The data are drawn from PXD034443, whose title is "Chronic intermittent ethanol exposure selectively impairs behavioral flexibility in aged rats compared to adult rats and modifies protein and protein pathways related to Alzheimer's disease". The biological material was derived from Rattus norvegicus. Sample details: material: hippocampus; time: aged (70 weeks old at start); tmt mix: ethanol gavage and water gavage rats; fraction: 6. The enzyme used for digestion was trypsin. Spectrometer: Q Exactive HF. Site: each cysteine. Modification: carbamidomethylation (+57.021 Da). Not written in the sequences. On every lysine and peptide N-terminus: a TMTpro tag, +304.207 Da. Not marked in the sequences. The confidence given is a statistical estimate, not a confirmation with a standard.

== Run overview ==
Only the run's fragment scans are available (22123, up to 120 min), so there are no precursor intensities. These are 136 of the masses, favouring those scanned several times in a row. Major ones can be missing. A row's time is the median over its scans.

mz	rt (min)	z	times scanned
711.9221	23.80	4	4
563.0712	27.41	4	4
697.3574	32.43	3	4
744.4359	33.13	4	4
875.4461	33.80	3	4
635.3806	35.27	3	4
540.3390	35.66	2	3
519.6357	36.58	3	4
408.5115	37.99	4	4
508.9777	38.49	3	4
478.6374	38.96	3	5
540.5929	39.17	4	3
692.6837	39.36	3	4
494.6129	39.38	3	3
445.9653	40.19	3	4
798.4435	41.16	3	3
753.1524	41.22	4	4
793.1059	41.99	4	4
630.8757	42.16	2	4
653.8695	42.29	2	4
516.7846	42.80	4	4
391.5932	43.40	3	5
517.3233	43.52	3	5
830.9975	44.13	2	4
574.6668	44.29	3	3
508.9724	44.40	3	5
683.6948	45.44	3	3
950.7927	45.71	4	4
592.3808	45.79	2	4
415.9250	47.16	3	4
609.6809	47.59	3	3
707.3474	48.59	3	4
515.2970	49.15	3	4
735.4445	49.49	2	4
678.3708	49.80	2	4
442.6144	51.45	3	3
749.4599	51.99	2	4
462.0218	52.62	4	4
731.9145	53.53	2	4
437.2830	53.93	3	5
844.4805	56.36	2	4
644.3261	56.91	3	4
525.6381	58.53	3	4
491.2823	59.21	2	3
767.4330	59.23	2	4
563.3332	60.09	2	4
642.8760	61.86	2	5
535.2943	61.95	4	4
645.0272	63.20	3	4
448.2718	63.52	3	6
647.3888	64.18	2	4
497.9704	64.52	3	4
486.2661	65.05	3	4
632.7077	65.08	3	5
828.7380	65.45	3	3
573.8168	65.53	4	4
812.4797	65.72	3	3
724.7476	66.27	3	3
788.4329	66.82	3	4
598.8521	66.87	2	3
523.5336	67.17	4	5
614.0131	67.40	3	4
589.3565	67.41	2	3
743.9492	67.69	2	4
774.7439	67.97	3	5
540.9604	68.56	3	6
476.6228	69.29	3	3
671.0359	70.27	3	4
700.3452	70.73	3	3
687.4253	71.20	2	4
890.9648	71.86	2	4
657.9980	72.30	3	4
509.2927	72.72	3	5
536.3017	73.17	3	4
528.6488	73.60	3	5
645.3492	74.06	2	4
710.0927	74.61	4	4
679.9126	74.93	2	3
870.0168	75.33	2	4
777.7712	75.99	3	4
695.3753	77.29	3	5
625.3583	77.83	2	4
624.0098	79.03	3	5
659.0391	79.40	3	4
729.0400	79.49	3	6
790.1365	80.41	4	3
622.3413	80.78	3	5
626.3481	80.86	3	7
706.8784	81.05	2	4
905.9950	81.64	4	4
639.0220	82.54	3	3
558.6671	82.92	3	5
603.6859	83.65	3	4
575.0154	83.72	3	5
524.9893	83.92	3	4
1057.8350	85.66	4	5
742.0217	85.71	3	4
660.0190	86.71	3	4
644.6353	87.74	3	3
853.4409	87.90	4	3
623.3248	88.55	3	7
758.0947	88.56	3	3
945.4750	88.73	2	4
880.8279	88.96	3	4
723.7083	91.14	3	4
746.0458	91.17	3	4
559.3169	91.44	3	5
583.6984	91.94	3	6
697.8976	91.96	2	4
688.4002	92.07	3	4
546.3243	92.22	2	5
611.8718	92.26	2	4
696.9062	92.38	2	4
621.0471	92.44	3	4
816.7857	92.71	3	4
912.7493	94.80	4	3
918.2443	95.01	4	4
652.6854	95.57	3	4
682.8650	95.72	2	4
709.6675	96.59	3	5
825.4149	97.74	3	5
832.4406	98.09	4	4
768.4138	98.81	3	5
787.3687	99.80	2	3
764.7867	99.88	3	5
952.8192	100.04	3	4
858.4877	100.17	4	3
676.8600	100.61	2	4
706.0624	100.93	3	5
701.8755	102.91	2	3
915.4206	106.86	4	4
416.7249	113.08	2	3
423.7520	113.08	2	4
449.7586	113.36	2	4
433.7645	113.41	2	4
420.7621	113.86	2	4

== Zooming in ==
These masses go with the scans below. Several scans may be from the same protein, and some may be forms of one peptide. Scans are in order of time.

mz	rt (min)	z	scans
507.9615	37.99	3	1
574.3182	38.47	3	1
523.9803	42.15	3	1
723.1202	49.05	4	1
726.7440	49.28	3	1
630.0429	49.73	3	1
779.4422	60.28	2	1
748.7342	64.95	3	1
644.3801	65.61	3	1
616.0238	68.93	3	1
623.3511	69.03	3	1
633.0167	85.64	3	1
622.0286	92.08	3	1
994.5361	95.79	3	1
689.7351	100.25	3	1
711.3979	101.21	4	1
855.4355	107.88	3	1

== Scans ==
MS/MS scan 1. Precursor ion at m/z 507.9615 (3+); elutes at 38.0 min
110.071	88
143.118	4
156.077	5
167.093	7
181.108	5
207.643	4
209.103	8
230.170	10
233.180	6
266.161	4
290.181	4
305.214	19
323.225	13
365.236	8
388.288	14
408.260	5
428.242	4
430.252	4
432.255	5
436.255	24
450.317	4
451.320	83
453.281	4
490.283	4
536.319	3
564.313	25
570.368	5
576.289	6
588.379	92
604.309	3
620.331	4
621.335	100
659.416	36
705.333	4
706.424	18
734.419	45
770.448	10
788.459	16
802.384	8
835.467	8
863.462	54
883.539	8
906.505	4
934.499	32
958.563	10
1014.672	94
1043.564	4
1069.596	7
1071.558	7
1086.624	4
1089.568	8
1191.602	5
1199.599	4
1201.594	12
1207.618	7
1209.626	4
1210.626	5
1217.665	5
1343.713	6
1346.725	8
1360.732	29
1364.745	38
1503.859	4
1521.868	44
Peak labels:
m/z 110.071: immonium H
m/z 181.108: internal AH-CO
m/z 209.103: internal AH
m/z 305.214: cleaved tag
m/z 408.260: a1+
m/z 436.255: b1+
m/z 451.320: y1+
m/z 536.319: a2+
m/z 564.313: b2+
m/z 570.368: y2-H2O+
m/z 588.379: y2+
m/z 604.309: b3-NH3+
m/z 621.335: b3+
m/z 659.416: y3+
m/z 706.424: a4+
m/z 734.419: b4+
m/z 770.448: y4-H2O+
m/z 788.459: y4+
m/z 835.467: a5+
m/z 863.462: b5+
m/z 883.539: y5-H2O+
m/z 906.505: a6+
m/z 934.499: b6+
m/z 958.563: y6+
m/z 1043.564: a7+
m/z 1069.596: y7-NH3+
m/z 1071.558: b7+
m/z 1086.624: y7+
m/z 1521.868: precursor+
Rank 1: MQGLEAHK (0.99)
From: Tricarboxylate transport protein, mitochondrial (Slc25a1, P32089)

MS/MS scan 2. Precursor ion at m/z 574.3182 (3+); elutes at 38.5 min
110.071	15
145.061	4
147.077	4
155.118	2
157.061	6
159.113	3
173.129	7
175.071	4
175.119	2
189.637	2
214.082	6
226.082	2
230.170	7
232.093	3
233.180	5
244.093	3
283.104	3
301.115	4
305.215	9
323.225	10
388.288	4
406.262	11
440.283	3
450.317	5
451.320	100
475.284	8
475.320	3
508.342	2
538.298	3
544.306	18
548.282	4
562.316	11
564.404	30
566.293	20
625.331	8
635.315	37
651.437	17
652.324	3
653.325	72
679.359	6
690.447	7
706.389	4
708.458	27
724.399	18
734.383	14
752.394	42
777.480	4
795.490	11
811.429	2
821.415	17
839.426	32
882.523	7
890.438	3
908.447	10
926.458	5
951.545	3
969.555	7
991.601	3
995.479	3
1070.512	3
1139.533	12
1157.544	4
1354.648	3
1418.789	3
Peak labels:
m/z 145.061: internal SG
m/z 147.077: internal SS-CO
m/z 157.061: internal SS-H2O
m/z 175.071: internal SS
m/z 214.082: internal SSG-H2O
m/z 232.093: internal SSG
m/z 305.215: cleaved tag
m/z 406.262: b1+
m/z 451.320: y1+
m/z 538.298: a2+
m/z 548.282: b2-H2O+
m/z 564.404: y2+
m/z 566.293: b2+
m/z 625.331: a3+
m/z 635.315: b3-H2O+
m/z 651.437: y3+
m/z 653.325: b3+
m/z 690.447: y4-H2O+
m/z 708.458: y4+
m/z 724.399: a4+
m/z 734.383: b4-H2O+
m/z 752.394: b4+
m/z 777.480: y5-H2O+
m/z 795.490: y5+
m/z 811.429: a5+
m/z 821.415: b5-H2O+
m/z 839.426: b5+
m/z 882.523: y6+
m/z 908.447: b6-H2O+
m/z 926.458: b6+
m/z 951.545: y7-H2O+
m/z 969.555: y7+
m/z 995.479: b7-H2O+
m/z 1070.512: b8+
m/z 1139.533: b9-H2O+
m/z 1157.544: b9+
Rank 1: TCSVSSSGSIK (0.99)
From: RCG59981 (Elfn2, A6HSL8)

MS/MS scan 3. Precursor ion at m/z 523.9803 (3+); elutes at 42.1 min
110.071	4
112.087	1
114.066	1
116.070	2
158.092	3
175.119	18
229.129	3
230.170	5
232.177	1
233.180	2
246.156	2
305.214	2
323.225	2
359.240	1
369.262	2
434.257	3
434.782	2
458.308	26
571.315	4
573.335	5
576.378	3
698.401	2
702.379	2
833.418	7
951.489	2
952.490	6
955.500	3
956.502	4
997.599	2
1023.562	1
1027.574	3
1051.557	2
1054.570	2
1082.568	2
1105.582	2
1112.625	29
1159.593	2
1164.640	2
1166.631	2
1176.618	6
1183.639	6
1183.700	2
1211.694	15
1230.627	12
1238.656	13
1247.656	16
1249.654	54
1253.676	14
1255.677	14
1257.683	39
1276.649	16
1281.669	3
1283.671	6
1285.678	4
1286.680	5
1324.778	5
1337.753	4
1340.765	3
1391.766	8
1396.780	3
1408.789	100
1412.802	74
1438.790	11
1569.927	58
Peak labels:
m/z 112.087: immonium R-NH3
m/z 158.092: y1-NH3+
m/z 175.119: y1+
m/z 229.129: y2-NH3+
m/z 246.156: y2+
m/z 305.214: cleaved tag
m/z 359.240: y3+
m/z 369.262: b1++
m/z 434.782: b2++
m/z 458.308: y4+
m/z 573.335: y5+
m/z 702.379: y6+
m/z 833.418: y7+
m/z 997.599: b3+
m/z 1112.625: b4+
m/z 1183.700: a5+
m/z 1211.694: b5+
m/z 1324.778: b6+
m/z 1569.927: precursor+
Rank 1: KMEDVIAR (0.99)
From: Regulator of G-protein signaling 7 (Rgs7, P49803)

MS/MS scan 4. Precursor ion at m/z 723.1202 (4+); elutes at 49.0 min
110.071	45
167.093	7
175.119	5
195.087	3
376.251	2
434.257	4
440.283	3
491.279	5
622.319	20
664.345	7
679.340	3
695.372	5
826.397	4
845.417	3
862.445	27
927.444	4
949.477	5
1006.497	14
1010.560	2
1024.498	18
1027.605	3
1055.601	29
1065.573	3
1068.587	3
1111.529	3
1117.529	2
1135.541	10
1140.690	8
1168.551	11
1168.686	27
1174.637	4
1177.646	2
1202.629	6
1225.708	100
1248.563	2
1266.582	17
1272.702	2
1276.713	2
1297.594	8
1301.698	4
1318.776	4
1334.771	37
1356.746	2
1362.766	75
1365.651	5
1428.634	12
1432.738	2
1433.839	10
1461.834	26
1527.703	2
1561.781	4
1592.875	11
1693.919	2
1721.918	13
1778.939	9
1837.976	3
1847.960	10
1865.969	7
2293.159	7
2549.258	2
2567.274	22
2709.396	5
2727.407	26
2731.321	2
Peak labels: no assignments
Rank 1: no peptide assigned

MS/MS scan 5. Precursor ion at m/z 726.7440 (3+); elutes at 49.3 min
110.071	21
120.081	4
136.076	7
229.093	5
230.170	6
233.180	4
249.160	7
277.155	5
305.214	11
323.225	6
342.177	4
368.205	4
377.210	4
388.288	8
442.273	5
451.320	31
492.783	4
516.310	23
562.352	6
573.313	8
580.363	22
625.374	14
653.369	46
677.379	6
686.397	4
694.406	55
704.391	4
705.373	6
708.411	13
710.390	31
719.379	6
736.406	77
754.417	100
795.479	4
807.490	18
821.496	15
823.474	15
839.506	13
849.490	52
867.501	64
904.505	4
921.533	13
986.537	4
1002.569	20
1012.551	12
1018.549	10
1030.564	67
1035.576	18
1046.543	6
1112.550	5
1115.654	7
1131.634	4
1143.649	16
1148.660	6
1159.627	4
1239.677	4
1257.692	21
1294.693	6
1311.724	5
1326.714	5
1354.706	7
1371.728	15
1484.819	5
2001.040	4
Peak labels:
m/z 110.071: immonium H
m/z 136.076: immonium Y
m/z 229.093: internal NN
m/z 249.160: internal IY-CO
m/z 277.155: internal IY
m/z 305.214: cleaved tag
m/z 342.177: internal INN
m/z 451.320: y1+
m/z 516.310: b2+
m/z 562.352: y2-H2O+
m/z 580.363: y2+
m/z 625.374: a3+
m/z 653.369: b3+
m/z 677.379: y3-NH3+
m/z 694.406: y3+
m/z 704.391: y9-NH3++
m/z 736.406: b4-H2O+
m/z 754.417: b4+
m/z 807.490: y4+
m/z 839.506: a5+
m/z 849.490: b5-H2O+
m/z 867.501: b5+
m/z 904.505: y5-NH3+
m/z 921.533: y5+
m/z 1002.569: a6+
m/z 1012.551: b6-H2O+
m/z 1018.549: y6-NH3+
m/z 1030.564: b6+
m/z 1035.576: y6+
m/z 1115.654: a7+
m/z 1131.634: y7-NH3+
m/z 1143.649: b7+
m/z 1148.660: y7+
m/z 1239.677: b8-H2O+
m/z 1257.692: b8+
m/z 1294.693: y8-NH3+
m/z 1311.724: y8+
m/z 1354.706: b9-NH3+
m/z 1371.728: b9+
m/z 1484.819: b10+
Rank 1: PNHTIYINNLNEK (0.99)
From: U1 small nuclear ribonucleoprotein A (Snrpa, A0A9K3Y6T2)

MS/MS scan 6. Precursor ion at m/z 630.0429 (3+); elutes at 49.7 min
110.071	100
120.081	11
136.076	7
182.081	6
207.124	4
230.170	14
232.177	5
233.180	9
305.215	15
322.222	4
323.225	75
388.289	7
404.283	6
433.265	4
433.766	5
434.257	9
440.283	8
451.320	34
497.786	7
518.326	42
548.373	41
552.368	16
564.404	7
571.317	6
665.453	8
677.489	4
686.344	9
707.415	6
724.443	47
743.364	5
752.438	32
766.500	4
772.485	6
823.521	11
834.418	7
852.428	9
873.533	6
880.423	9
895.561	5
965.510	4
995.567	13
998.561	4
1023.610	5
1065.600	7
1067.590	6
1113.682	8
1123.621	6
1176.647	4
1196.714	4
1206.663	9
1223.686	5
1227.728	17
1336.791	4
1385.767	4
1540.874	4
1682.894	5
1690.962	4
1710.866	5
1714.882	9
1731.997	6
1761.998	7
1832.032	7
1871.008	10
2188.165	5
Peak labels:
m/z 110.071: immonium H
m/z 305.215: cleaved tag
m/z 404.283: b1+
m/z 433.265: b5++
m/z 433.766: b5++ 13C
m/z 451.320: y1+
m/z 497.786: b6++
m/z 518.326: b2+
m/z 552.368: y2+
m/z 665.453: y3+
m/z 724.443: a4+
m/z 752.438: b4+
m/z 766.500: y4+
m/z 823.521: y5+
m/z 1023.610: y7+
m/z 1065.600: b7+
Rank 1: VNPHLEAGTLTK (0.99)
From: Neuralized-like protein 4 (Neurl4, D4A198)

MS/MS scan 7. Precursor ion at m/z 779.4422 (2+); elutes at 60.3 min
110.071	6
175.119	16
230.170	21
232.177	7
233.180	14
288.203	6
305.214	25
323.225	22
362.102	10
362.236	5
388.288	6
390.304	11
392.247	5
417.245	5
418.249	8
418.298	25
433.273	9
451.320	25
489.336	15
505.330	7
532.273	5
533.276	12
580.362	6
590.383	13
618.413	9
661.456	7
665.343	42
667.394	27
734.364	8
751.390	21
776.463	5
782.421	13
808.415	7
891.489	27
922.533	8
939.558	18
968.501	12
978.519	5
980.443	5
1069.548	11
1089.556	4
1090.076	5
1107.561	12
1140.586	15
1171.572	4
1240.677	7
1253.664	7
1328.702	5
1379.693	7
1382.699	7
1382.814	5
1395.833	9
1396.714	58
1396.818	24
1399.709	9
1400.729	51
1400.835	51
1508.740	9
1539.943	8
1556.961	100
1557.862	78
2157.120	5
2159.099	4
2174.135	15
Peak labels:
m/z 305.214: cleaved tag
m/z 390.304: a1+
m/z 418.298: b1+
m/z 451.320: y1+
m/z 489.336: b2+
m/z 580.362: y2+
m/z 590.383: b3+
m/z 667.394: y3+
m/z 776.463: b4+
m/z 782.421: y4+
m/z 891.489: b5+
m/z 968.501: y5+
m/z 978.519: b6+
m/z 1069.548: y6+
m/z 1089.556: b7-H2O+
m/z 1107.561: b7+
m/z 1140.586: y7+
Rank 1: LATWDSEK (0.99)
From: Glutamate receptor ionotropic, delta-1 (Grid1, Q62640)

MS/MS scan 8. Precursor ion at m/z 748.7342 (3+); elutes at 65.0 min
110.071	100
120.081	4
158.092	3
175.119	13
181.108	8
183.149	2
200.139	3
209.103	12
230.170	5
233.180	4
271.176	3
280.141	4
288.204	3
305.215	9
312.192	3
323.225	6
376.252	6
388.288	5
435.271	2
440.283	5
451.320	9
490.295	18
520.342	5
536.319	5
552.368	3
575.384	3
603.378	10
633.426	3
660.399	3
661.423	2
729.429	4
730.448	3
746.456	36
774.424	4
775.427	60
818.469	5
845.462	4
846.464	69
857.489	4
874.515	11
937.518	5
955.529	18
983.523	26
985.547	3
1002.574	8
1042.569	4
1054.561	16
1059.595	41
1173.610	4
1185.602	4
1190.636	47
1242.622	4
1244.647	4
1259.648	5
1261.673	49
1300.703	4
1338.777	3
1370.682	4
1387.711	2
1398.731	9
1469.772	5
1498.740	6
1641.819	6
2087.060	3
Peak labels:
m/z 110.071: immonium H
m/z 120.081: immonium F
m/z 158.092: y1-NH3+
m/z 175.119: y1+
m/z 181.108: internal AH-CO
m/z 209.103: internal AH
m/z 271.176: y2-NH3+
m/z 280.141: internal AHA
m/z 288.204: y2+
m/z 305.215: cleaved tag
m/z 312.192: internal PIT
m/z 376.252: b1+
m/z 435.271: y3+
m/z 490.295: b2+
m/z 536.319: y4+
m/z 575.384: a3+
m/z 603.378: b3+
m/z 660.399: b4+
m/z 729.429: y6-NH3+
m/z 746.456: y6+
m/z 775.427: b5+
m/z 818.469: a6+
m/z 846.464: b6+
m/z 857.489: y7-NH3+
m/z 874.515: y7+
m/z 955.529: a7+
m/z 983.523: b7+
m/z 985.547: y8-NH3+
m/z 1002.574: y8+
m/z 1042.569: y9-NH3+
m/z 1054.561: b8+
m/z 1059.595: y9+
m/z 1173.610: y10-NH3+
m/z 1185.602: b9+
m/z 1190.636: y10+
m/z 1242.622: b10+
m/z 1244.647: y11-NH3+
m/z 1261.673: y11+
m/z 1370.682: b11+
m/z 1398.731: y12+
m/z 1469.772: y13+
m/z 1498.740: b12+
m/z 1641.819: y15+
Rank 1: ANIGDAHAMGQQPITFLR (0.99)
From: alanine transaminase (Gpt2, Q7TP13)

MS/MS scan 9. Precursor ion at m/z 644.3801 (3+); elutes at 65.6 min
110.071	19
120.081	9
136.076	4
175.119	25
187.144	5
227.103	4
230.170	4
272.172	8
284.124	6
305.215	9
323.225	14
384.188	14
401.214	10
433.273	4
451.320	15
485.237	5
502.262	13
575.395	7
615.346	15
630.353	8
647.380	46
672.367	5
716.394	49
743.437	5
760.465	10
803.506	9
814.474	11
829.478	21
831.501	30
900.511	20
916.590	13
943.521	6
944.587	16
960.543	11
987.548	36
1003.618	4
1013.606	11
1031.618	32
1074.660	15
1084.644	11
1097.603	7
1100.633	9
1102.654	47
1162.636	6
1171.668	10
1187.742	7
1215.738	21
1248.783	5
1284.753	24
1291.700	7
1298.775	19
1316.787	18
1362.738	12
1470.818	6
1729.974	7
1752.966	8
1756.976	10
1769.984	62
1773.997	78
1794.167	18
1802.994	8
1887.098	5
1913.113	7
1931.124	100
Peak labels:
m/z 175.119: y1+
m/z 227.103: internal PE
m/z 305.215: cleaved tag
m/z 384.188: y3-NH3+
m/z 401.214: y3+
m/z 485.237: y4-NH3+
m/z 502.262: y4+
m/z 615.346: y5+
m/z 630.353: b3-NH3+
m/z 647.380: b3+
m/z 716.394: y6+
m/z 743.437: b4-NH3+
m/z 760.465: b4+
m/z 803.506: a5+
m/z 829.478: y7+
m/z 831.501: b5+
m/z 900.511: y8+
m/z 916.590: a6+
m/z 944.587: b6+
m/z 987.548: y9+
m/z 1003.618: a7+
m/z 1013.606: b7-H2O+
m/z 1031.618: b7+
m/z 1074.660: a8+
m/z 1084.644: b8-H2O+
m/z 1100.633: y10+
m/z 1102.654: b8+
m/z 1171.668: y11+
m/z 1187.742: a9+
m/z 1215.738: b9+
m/z 1284.753: y12+
m/z 1298.775: b10-H2O+
m/z 1316.787: b10+
m/z 1470.818: y14+
m/z 1931.124: precursor+
Rank 1: RADLAISAITITPER (0.99)
From: Glutamate receptor ionotropic, delta-1 (Grid1, Q62640)

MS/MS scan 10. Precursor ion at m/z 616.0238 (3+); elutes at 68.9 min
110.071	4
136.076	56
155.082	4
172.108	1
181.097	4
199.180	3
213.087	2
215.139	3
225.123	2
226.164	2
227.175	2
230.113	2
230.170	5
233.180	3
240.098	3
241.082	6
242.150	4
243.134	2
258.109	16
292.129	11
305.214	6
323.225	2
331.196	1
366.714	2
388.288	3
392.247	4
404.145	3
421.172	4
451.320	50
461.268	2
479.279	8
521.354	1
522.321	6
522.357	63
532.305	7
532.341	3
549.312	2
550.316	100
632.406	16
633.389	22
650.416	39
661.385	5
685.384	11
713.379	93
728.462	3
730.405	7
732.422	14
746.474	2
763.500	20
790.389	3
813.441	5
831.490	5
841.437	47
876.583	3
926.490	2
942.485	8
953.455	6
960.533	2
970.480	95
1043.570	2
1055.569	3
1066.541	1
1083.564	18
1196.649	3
Peak labels:
m/z 136.076: immonium Y
m/z 199.180: internal LL-CO
m/z 215.139: internal EL-CO
m/z 225.123: internal EL-H2O
m/z 226.164: y1++
m/z 227.175: internal LL
m/z 230.113: internal QE-CO
m/z 240.098: internal QE-H2O
m/z 242.150: internal LQ
m/z 243.134: internal EL
m/z 258.109: internal QE
m/z 292.129: internal YQ
m/z 305.214: cleaved tag
m/z 392.247: b1+
m/z 421.172: internal YQE
m/z 451.320: y1+
m/z 461.268: b2-H2O+
m/z 479.279: b2+
m/z 522.321: a3+
m/z 522.357: y2+
m/z 532.305: b3-H2O+
m/z 550.316: b3+
m/z 632.406: y3-H2O+
m/z 633.389: y3-NH3+
m/z 650.416: y3+
m/z 685.384: a4+
m/z 713.379: b4+
m/z 746.474: y4-NH3+
m/z 763.500: y4+
m/z 813.441: a5+
m/z 841.437: b5+
m/z 876.583: y5+
m/z 942.485: a6+
m/z 953.455: b6-NH3+
m/z 970.480: b6+
m/z 1055.569: a7+
m/z 1066.541: b7-NH3+
m/z 1083.564: b7+
m/z 1196.649: b8+
Rank 1: SSAYQELLQAK (0.99)
From: Regulator of G-protein signaling 7 (Rgs7, P49803)

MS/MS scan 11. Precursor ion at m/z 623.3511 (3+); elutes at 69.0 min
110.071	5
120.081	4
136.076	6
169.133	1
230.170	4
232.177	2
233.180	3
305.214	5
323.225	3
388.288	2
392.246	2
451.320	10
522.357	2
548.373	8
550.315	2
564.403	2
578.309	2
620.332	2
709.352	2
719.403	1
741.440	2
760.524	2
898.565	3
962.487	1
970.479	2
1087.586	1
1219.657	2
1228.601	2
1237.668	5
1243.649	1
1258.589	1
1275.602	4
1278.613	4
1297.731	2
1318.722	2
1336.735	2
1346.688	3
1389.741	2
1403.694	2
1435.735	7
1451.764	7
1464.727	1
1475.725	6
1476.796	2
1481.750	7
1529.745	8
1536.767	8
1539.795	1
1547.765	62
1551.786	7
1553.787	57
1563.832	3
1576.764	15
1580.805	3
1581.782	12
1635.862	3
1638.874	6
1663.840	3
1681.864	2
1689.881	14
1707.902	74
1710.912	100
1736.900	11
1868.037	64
Peak labels: no assignments
Rank 1: no reliable match

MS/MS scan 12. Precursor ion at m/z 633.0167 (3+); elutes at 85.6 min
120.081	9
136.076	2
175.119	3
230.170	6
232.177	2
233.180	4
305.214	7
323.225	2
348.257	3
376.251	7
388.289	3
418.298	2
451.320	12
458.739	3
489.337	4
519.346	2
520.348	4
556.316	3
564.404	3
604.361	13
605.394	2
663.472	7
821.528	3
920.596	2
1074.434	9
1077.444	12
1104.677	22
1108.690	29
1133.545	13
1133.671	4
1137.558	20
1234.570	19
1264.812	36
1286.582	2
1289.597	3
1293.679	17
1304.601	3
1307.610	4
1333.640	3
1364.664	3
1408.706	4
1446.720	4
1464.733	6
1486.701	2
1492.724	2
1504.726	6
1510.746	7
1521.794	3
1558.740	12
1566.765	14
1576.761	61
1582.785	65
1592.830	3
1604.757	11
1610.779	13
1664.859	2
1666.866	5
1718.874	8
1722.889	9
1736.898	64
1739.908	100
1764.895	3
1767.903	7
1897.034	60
Peak labels:
m/z 120.081: immonium F
m/z 305.214: cleaved tag
m/z 348.257: a1+
m/z 376.251: b1+
m/z 451.320: y1+
m/z 489.337: b2+
m/z 564.404: y2+
m/z 604.361: b3+
m/z 663.472: y3+
m/z 1234.570: b8+
m/z 1293.679: y8+
m/z 1333.640: b9+
m/z 1408.706: y9+
m/z 1446.720: b10+
m/z 1521.794: y10+
m/z 1897.034: precursor+
Rank 1: ALDTMNFDVIK, carrying a sodium ion in place of a proton (+21.982 Da) at an undetermined site (0.40) or anything else (0.60)
From: Polyadenylate-binding protein 1 (Pabpc1, Q9EPH8), if the peptide is right

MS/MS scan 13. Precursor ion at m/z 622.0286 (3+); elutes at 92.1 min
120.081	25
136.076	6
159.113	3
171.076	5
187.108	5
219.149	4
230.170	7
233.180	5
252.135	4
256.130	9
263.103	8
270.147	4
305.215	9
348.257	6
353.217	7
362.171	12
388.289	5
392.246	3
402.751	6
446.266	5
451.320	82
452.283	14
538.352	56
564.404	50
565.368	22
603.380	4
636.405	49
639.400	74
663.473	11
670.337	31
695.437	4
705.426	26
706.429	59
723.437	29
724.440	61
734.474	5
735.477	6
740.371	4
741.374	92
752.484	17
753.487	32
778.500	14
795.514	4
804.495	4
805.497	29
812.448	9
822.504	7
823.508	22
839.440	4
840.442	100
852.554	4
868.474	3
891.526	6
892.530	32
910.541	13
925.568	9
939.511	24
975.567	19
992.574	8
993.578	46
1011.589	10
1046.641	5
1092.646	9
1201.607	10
Peak labels:
m/z 120.081: immonium F
m/z 136.076: immonium Y
m/z 305.215: cleaved tag
m/z 362.171: internal VFD
m/z 392.246: b1+
m/z 451.320: y1+
m/z 564.404: y2+
m/z 663.473: y3+
m/z 670.337: b3+
m/z 741.374: b4+
m/z 778.500: y4+
m/z 812.448: a5+
m/z 840.442: b5+
m/z 925.568: y5+
m/z 939.511: b6+
m/z 1201.607: b8+
Rank 1: SYDAVVFDVLK (0.99)
From: Ras-specific guanine nucleotide-releasing factor RalGPS1 (Ralgps1, D3ZLR4)
Likely also present: FLASVSTVLTSK [z=3] - y2+ 538.352, b2+ 565.368, b3+ 636.405, y3+ 639.400, b4+ 723.437, y4+ 752.484, b5+ 822.504

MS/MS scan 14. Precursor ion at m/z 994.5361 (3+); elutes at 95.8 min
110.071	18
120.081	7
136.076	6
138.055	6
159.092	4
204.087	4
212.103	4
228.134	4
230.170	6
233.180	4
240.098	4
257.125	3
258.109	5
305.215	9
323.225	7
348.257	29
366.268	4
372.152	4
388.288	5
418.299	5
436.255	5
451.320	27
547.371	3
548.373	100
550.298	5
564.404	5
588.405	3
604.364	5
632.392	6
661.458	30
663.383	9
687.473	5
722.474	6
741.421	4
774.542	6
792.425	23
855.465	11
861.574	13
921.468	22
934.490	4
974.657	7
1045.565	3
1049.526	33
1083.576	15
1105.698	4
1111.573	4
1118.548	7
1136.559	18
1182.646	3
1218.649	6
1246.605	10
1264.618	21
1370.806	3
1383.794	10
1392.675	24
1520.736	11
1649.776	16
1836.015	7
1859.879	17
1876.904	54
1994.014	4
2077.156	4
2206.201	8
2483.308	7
Peak labels:
m/z 228.134: internal NL
m/z 240.098: internal EQ-H2O
m/z 257.125: internal QQ
m/z 258.109: internal EQ
m/z 305.215: cleaved tag
m/z 372.152: internal QEN
m/z 436.255: b1+
m/z 451.320: y1+
m/z 548.373: y2+
m/z 550.298: b2+
m/z 661.458: y3+
m/z 663.383: b3+
m/z 774.542: y4+
m/z 792.425: b4+
m/z 861.574: y5+
m/z 921.468: b5+
m/z 974.657: y6+
m/z 1049.526: b6+
m/z 1105.698: y7+
m/z 1118.548: b7-H2O+
m/z 1136.559: b7+
m/z 1246.605: b8-H2O+
m/z 1264.618: b8+
m/z 1392.675: b9+
m/z 1520.736: b10+
m/z 1649.776: b11+
m/z 1859.879: b13-NH3+
m/z 1876.904: b13+
Rank 1: MNLEEQSQQQENLMLSILPK (0.99)
From: Adenylate cyclase type 3 (Adcy3, P21932)

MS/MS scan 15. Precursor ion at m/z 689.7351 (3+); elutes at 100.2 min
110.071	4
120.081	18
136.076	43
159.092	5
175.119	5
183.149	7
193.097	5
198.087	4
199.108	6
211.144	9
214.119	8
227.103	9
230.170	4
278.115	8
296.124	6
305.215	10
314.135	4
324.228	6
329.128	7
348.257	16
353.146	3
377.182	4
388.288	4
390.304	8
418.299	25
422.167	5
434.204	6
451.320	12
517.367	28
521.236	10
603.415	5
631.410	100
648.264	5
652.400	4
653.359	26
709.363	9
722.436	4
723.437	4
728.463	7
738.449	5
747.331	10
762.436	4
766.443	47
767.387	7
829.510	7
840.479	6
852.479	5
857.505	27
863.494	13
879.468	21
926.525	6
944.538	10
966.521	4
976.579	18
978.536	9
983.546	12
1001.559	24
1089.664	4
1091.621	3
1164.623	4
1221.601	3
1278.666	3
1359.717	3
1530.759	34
Peak labels:
m/z 120.081: immonium F
m/z 136.076: immonium Y
m/z 175.119: y1+
m/z 278.115: internal GGY
m/z 305.215: cleaved tag
m/z 324.228: internal IPL
m/z 653.359: b3+
m/z 709.363: y7+
m/z 738.449: a4+
m/z 766.443: b4+
m/z 863.494: b5+
m/z 879.468: y9+
m/z 976.579: b6+
m/z 978.536: y10+
m/z 1089.664: b7+
m/z 1091.621: y11+
Rank 1: SFNIPLLVLGGGGYTVR (0.99)
From: Histone deacetylase 3 (Hdac3, Q6P6W3)

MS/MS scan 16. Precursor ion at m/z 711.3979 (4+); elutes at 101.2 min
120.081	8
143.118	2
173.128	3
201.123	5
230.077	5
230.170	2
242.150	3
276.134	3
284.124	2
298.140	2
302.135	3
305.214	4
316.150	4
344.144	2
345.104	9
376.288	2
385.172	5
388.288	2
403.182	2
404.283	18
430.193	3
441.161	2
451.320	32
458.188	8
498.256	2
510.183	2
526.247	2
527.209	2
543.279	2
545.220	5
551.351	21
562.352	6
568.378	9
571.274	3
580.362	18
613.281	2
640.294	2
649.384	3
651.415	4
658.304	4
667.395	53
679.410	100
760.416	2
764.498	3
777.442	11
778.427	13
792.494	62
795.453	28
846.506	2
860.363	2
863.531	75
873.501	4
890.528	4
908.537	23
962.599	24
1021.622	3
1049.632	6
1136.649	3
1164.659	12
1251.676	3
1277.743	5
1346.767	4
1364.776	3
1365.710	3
Peak labels:
m/z 120.081: immonium F
m/z 173.128: internal LS-CO
m/z 201.123: internal LS
m/z 230.077: internal ND
m/z 242.150: internal QL
m/z 276.134: internal FQ
m/z 284.124: internal VSD-H2O
m/z 298.140: internal SDL-H2O
m/z 302.135: internal VSD
m/z 305.214: cleaved tag
m/z 316.150: internal SDL
m/z 344.144: internal DDI
m/z 345.104: internal NDD
m/z 376.288: a1+
m/z 403.182: internal SDLS
m/z 404.283: b1+
m/z 430.193: internal SLND
m/z 451.320: y1+
m/z 458.188: internal LNDD
m/z 551.351: b2+
m/z 562.352: y2-H2O+
m/z 580.362: y2+
m/z 649.384: y3-H2O+
m/z 651.415: a3+
m/z 667.395: y3+
m/z 679.410: b3+
m/z 764.498: a4+
m/z 777.442: y4-H2O+
m/z 778.427: y4-NH3+
m/z 792.494: b4+
m/z 795.453: y4+
m/z 846.506: b5-NH3+
m/z 863.531: b5+
m/z 890.528: y5-H2O+
m/z 908.537: y5+
m/z 962.599: b6+
m/z 1021.622: y6+
m/z 1049.632: b7+
m/z 1136.649: y7+
m/z 1164.659: b8+
m/z 1251.676: y8+
m/z 1277.743: b9+
m/z 1346.767: b10-H2O+
m/z 1364.776: b10+
m/z 1365.710: y9+
Rank 1: VFQLAVSDLSLNDDILQSEK (0.99)
From: Glutamate receptor ionotropic, delta-1 (Grid1, Q62640)

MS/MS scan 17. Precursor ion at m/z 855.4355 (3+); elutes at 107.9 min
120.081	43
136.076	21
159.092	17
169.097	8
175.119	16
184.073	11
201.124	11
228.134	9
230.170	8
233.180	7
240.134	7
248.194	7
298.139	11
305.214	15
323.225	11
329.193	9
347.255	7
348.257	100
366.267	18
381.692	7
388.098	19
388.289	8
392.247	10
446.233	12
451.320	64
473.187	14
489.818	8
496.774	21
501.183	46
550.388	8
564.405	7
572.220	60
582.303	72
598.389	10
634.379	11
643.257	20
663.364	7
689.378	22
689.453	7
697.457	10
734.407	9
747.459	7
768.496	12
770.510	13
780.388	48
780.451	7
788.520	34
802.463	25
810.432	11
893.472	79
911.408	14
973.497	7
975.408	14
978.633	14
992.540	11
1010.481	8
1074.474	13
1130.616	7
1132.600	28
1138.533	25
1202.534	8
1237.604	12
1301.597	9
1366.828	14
Peak labels:
m/z 120.081: immonium F
m/z 136.076: immonium Y
m/z 175.119: y1+
m/z 305.214: cleaved tag
m/z 392.247: a1+
m/z 582.303: y4+
m/z 780.388: b4+
m/z 893.472: b5+
m/z 911.408: y7-CH4SO+
m/z 975.408: y7+
m/z 992.540: b6+
m/z 1010.481: y8-CH4SO+
m/z 1074.474: y8+
m/z 1132.600: b8-H2O+
m/z 1138.533: y9-CH4SO+
m/z 1202.534: y9+
m/z 1237.604: y10-CH4SO+
m/z 1301.597: y10+
Rank 1: DLSCLVASLVQVMM[+15.9949]DPYFR (0.65) or DLSCLVASLVQVM[+15.9949]MDPYFR (0.35)
From: Myotubularin related protein 10 (Mtmr10, G3V810)

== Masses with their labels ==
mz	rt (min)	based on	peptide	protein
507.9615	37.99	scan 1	MQGLEAHK	Slc25a1
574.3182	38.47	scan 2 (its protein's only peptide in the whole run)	TCSVSSSGSIK	Elfn2 (rests on one peptide)
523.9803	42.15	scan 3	KMEDVIAR	Rgs7
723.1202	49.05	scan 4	no label	-
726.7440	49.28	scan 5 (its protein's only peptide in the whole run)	PNHTIYINNLNEK	Snrpa (rests on one peptide)
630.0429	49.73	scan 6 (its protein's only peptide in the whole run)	VNPHLEAGTLTK	Neurl4 (rests on one peptide)
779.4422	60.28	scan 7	LATWDSEK	Grid1
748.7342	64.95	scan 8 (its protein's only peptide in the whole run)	ANIGDAHAMGQQPITFLR	Gpt2 (rests on one peptide)
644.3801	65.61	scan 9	RADLAISAITITPER	Grid1
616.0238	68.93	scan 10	SSAYQELLQAK	Rgs7
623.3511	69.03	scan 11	no label	-
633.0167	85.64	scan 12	ALDTMNFDVIK with a sodium ion in place of a proton (+21.982 Da); the site is not settled (only a guess)	Pabpc1, if the peptide is right
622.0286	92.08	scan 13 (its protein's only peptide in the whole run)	SYDAVVFDVLK	Ralgps1 (rests on one peptide)
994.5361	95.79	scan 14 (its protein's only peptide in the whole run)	MNLEEQSQQQENLMLSILPK	Adcy3 (rests on one peptide)
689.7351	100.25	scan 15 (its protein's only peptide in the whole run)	SFNIPLLVLGGGGYTVR	Hdac3 (rests on one peptide)
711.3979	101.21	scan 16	VFQLAVSDLSLNDDILQSEK	Grid1
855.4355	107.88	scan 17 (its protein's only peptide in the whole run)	DLSCLVASLVQVMM[+15.9949]DPYFR (site uncertain)	Mtmr10 (rests on one peptide)

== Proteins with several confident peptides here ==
- Scans 3 and 10: 2 peptides of Regulator of G-protein signaling 7 (Rgs7, P49803). These scans cover residues 26-33 and 441-451 of its 477 residues.
- Scans 7, 9 and 16: 3 peptides of Glutamate receptor ionotropic, delta-1 (Grid1, Q62640). These scans cover residues 40-59, 412-419 and 512-526 of its 1009 residues.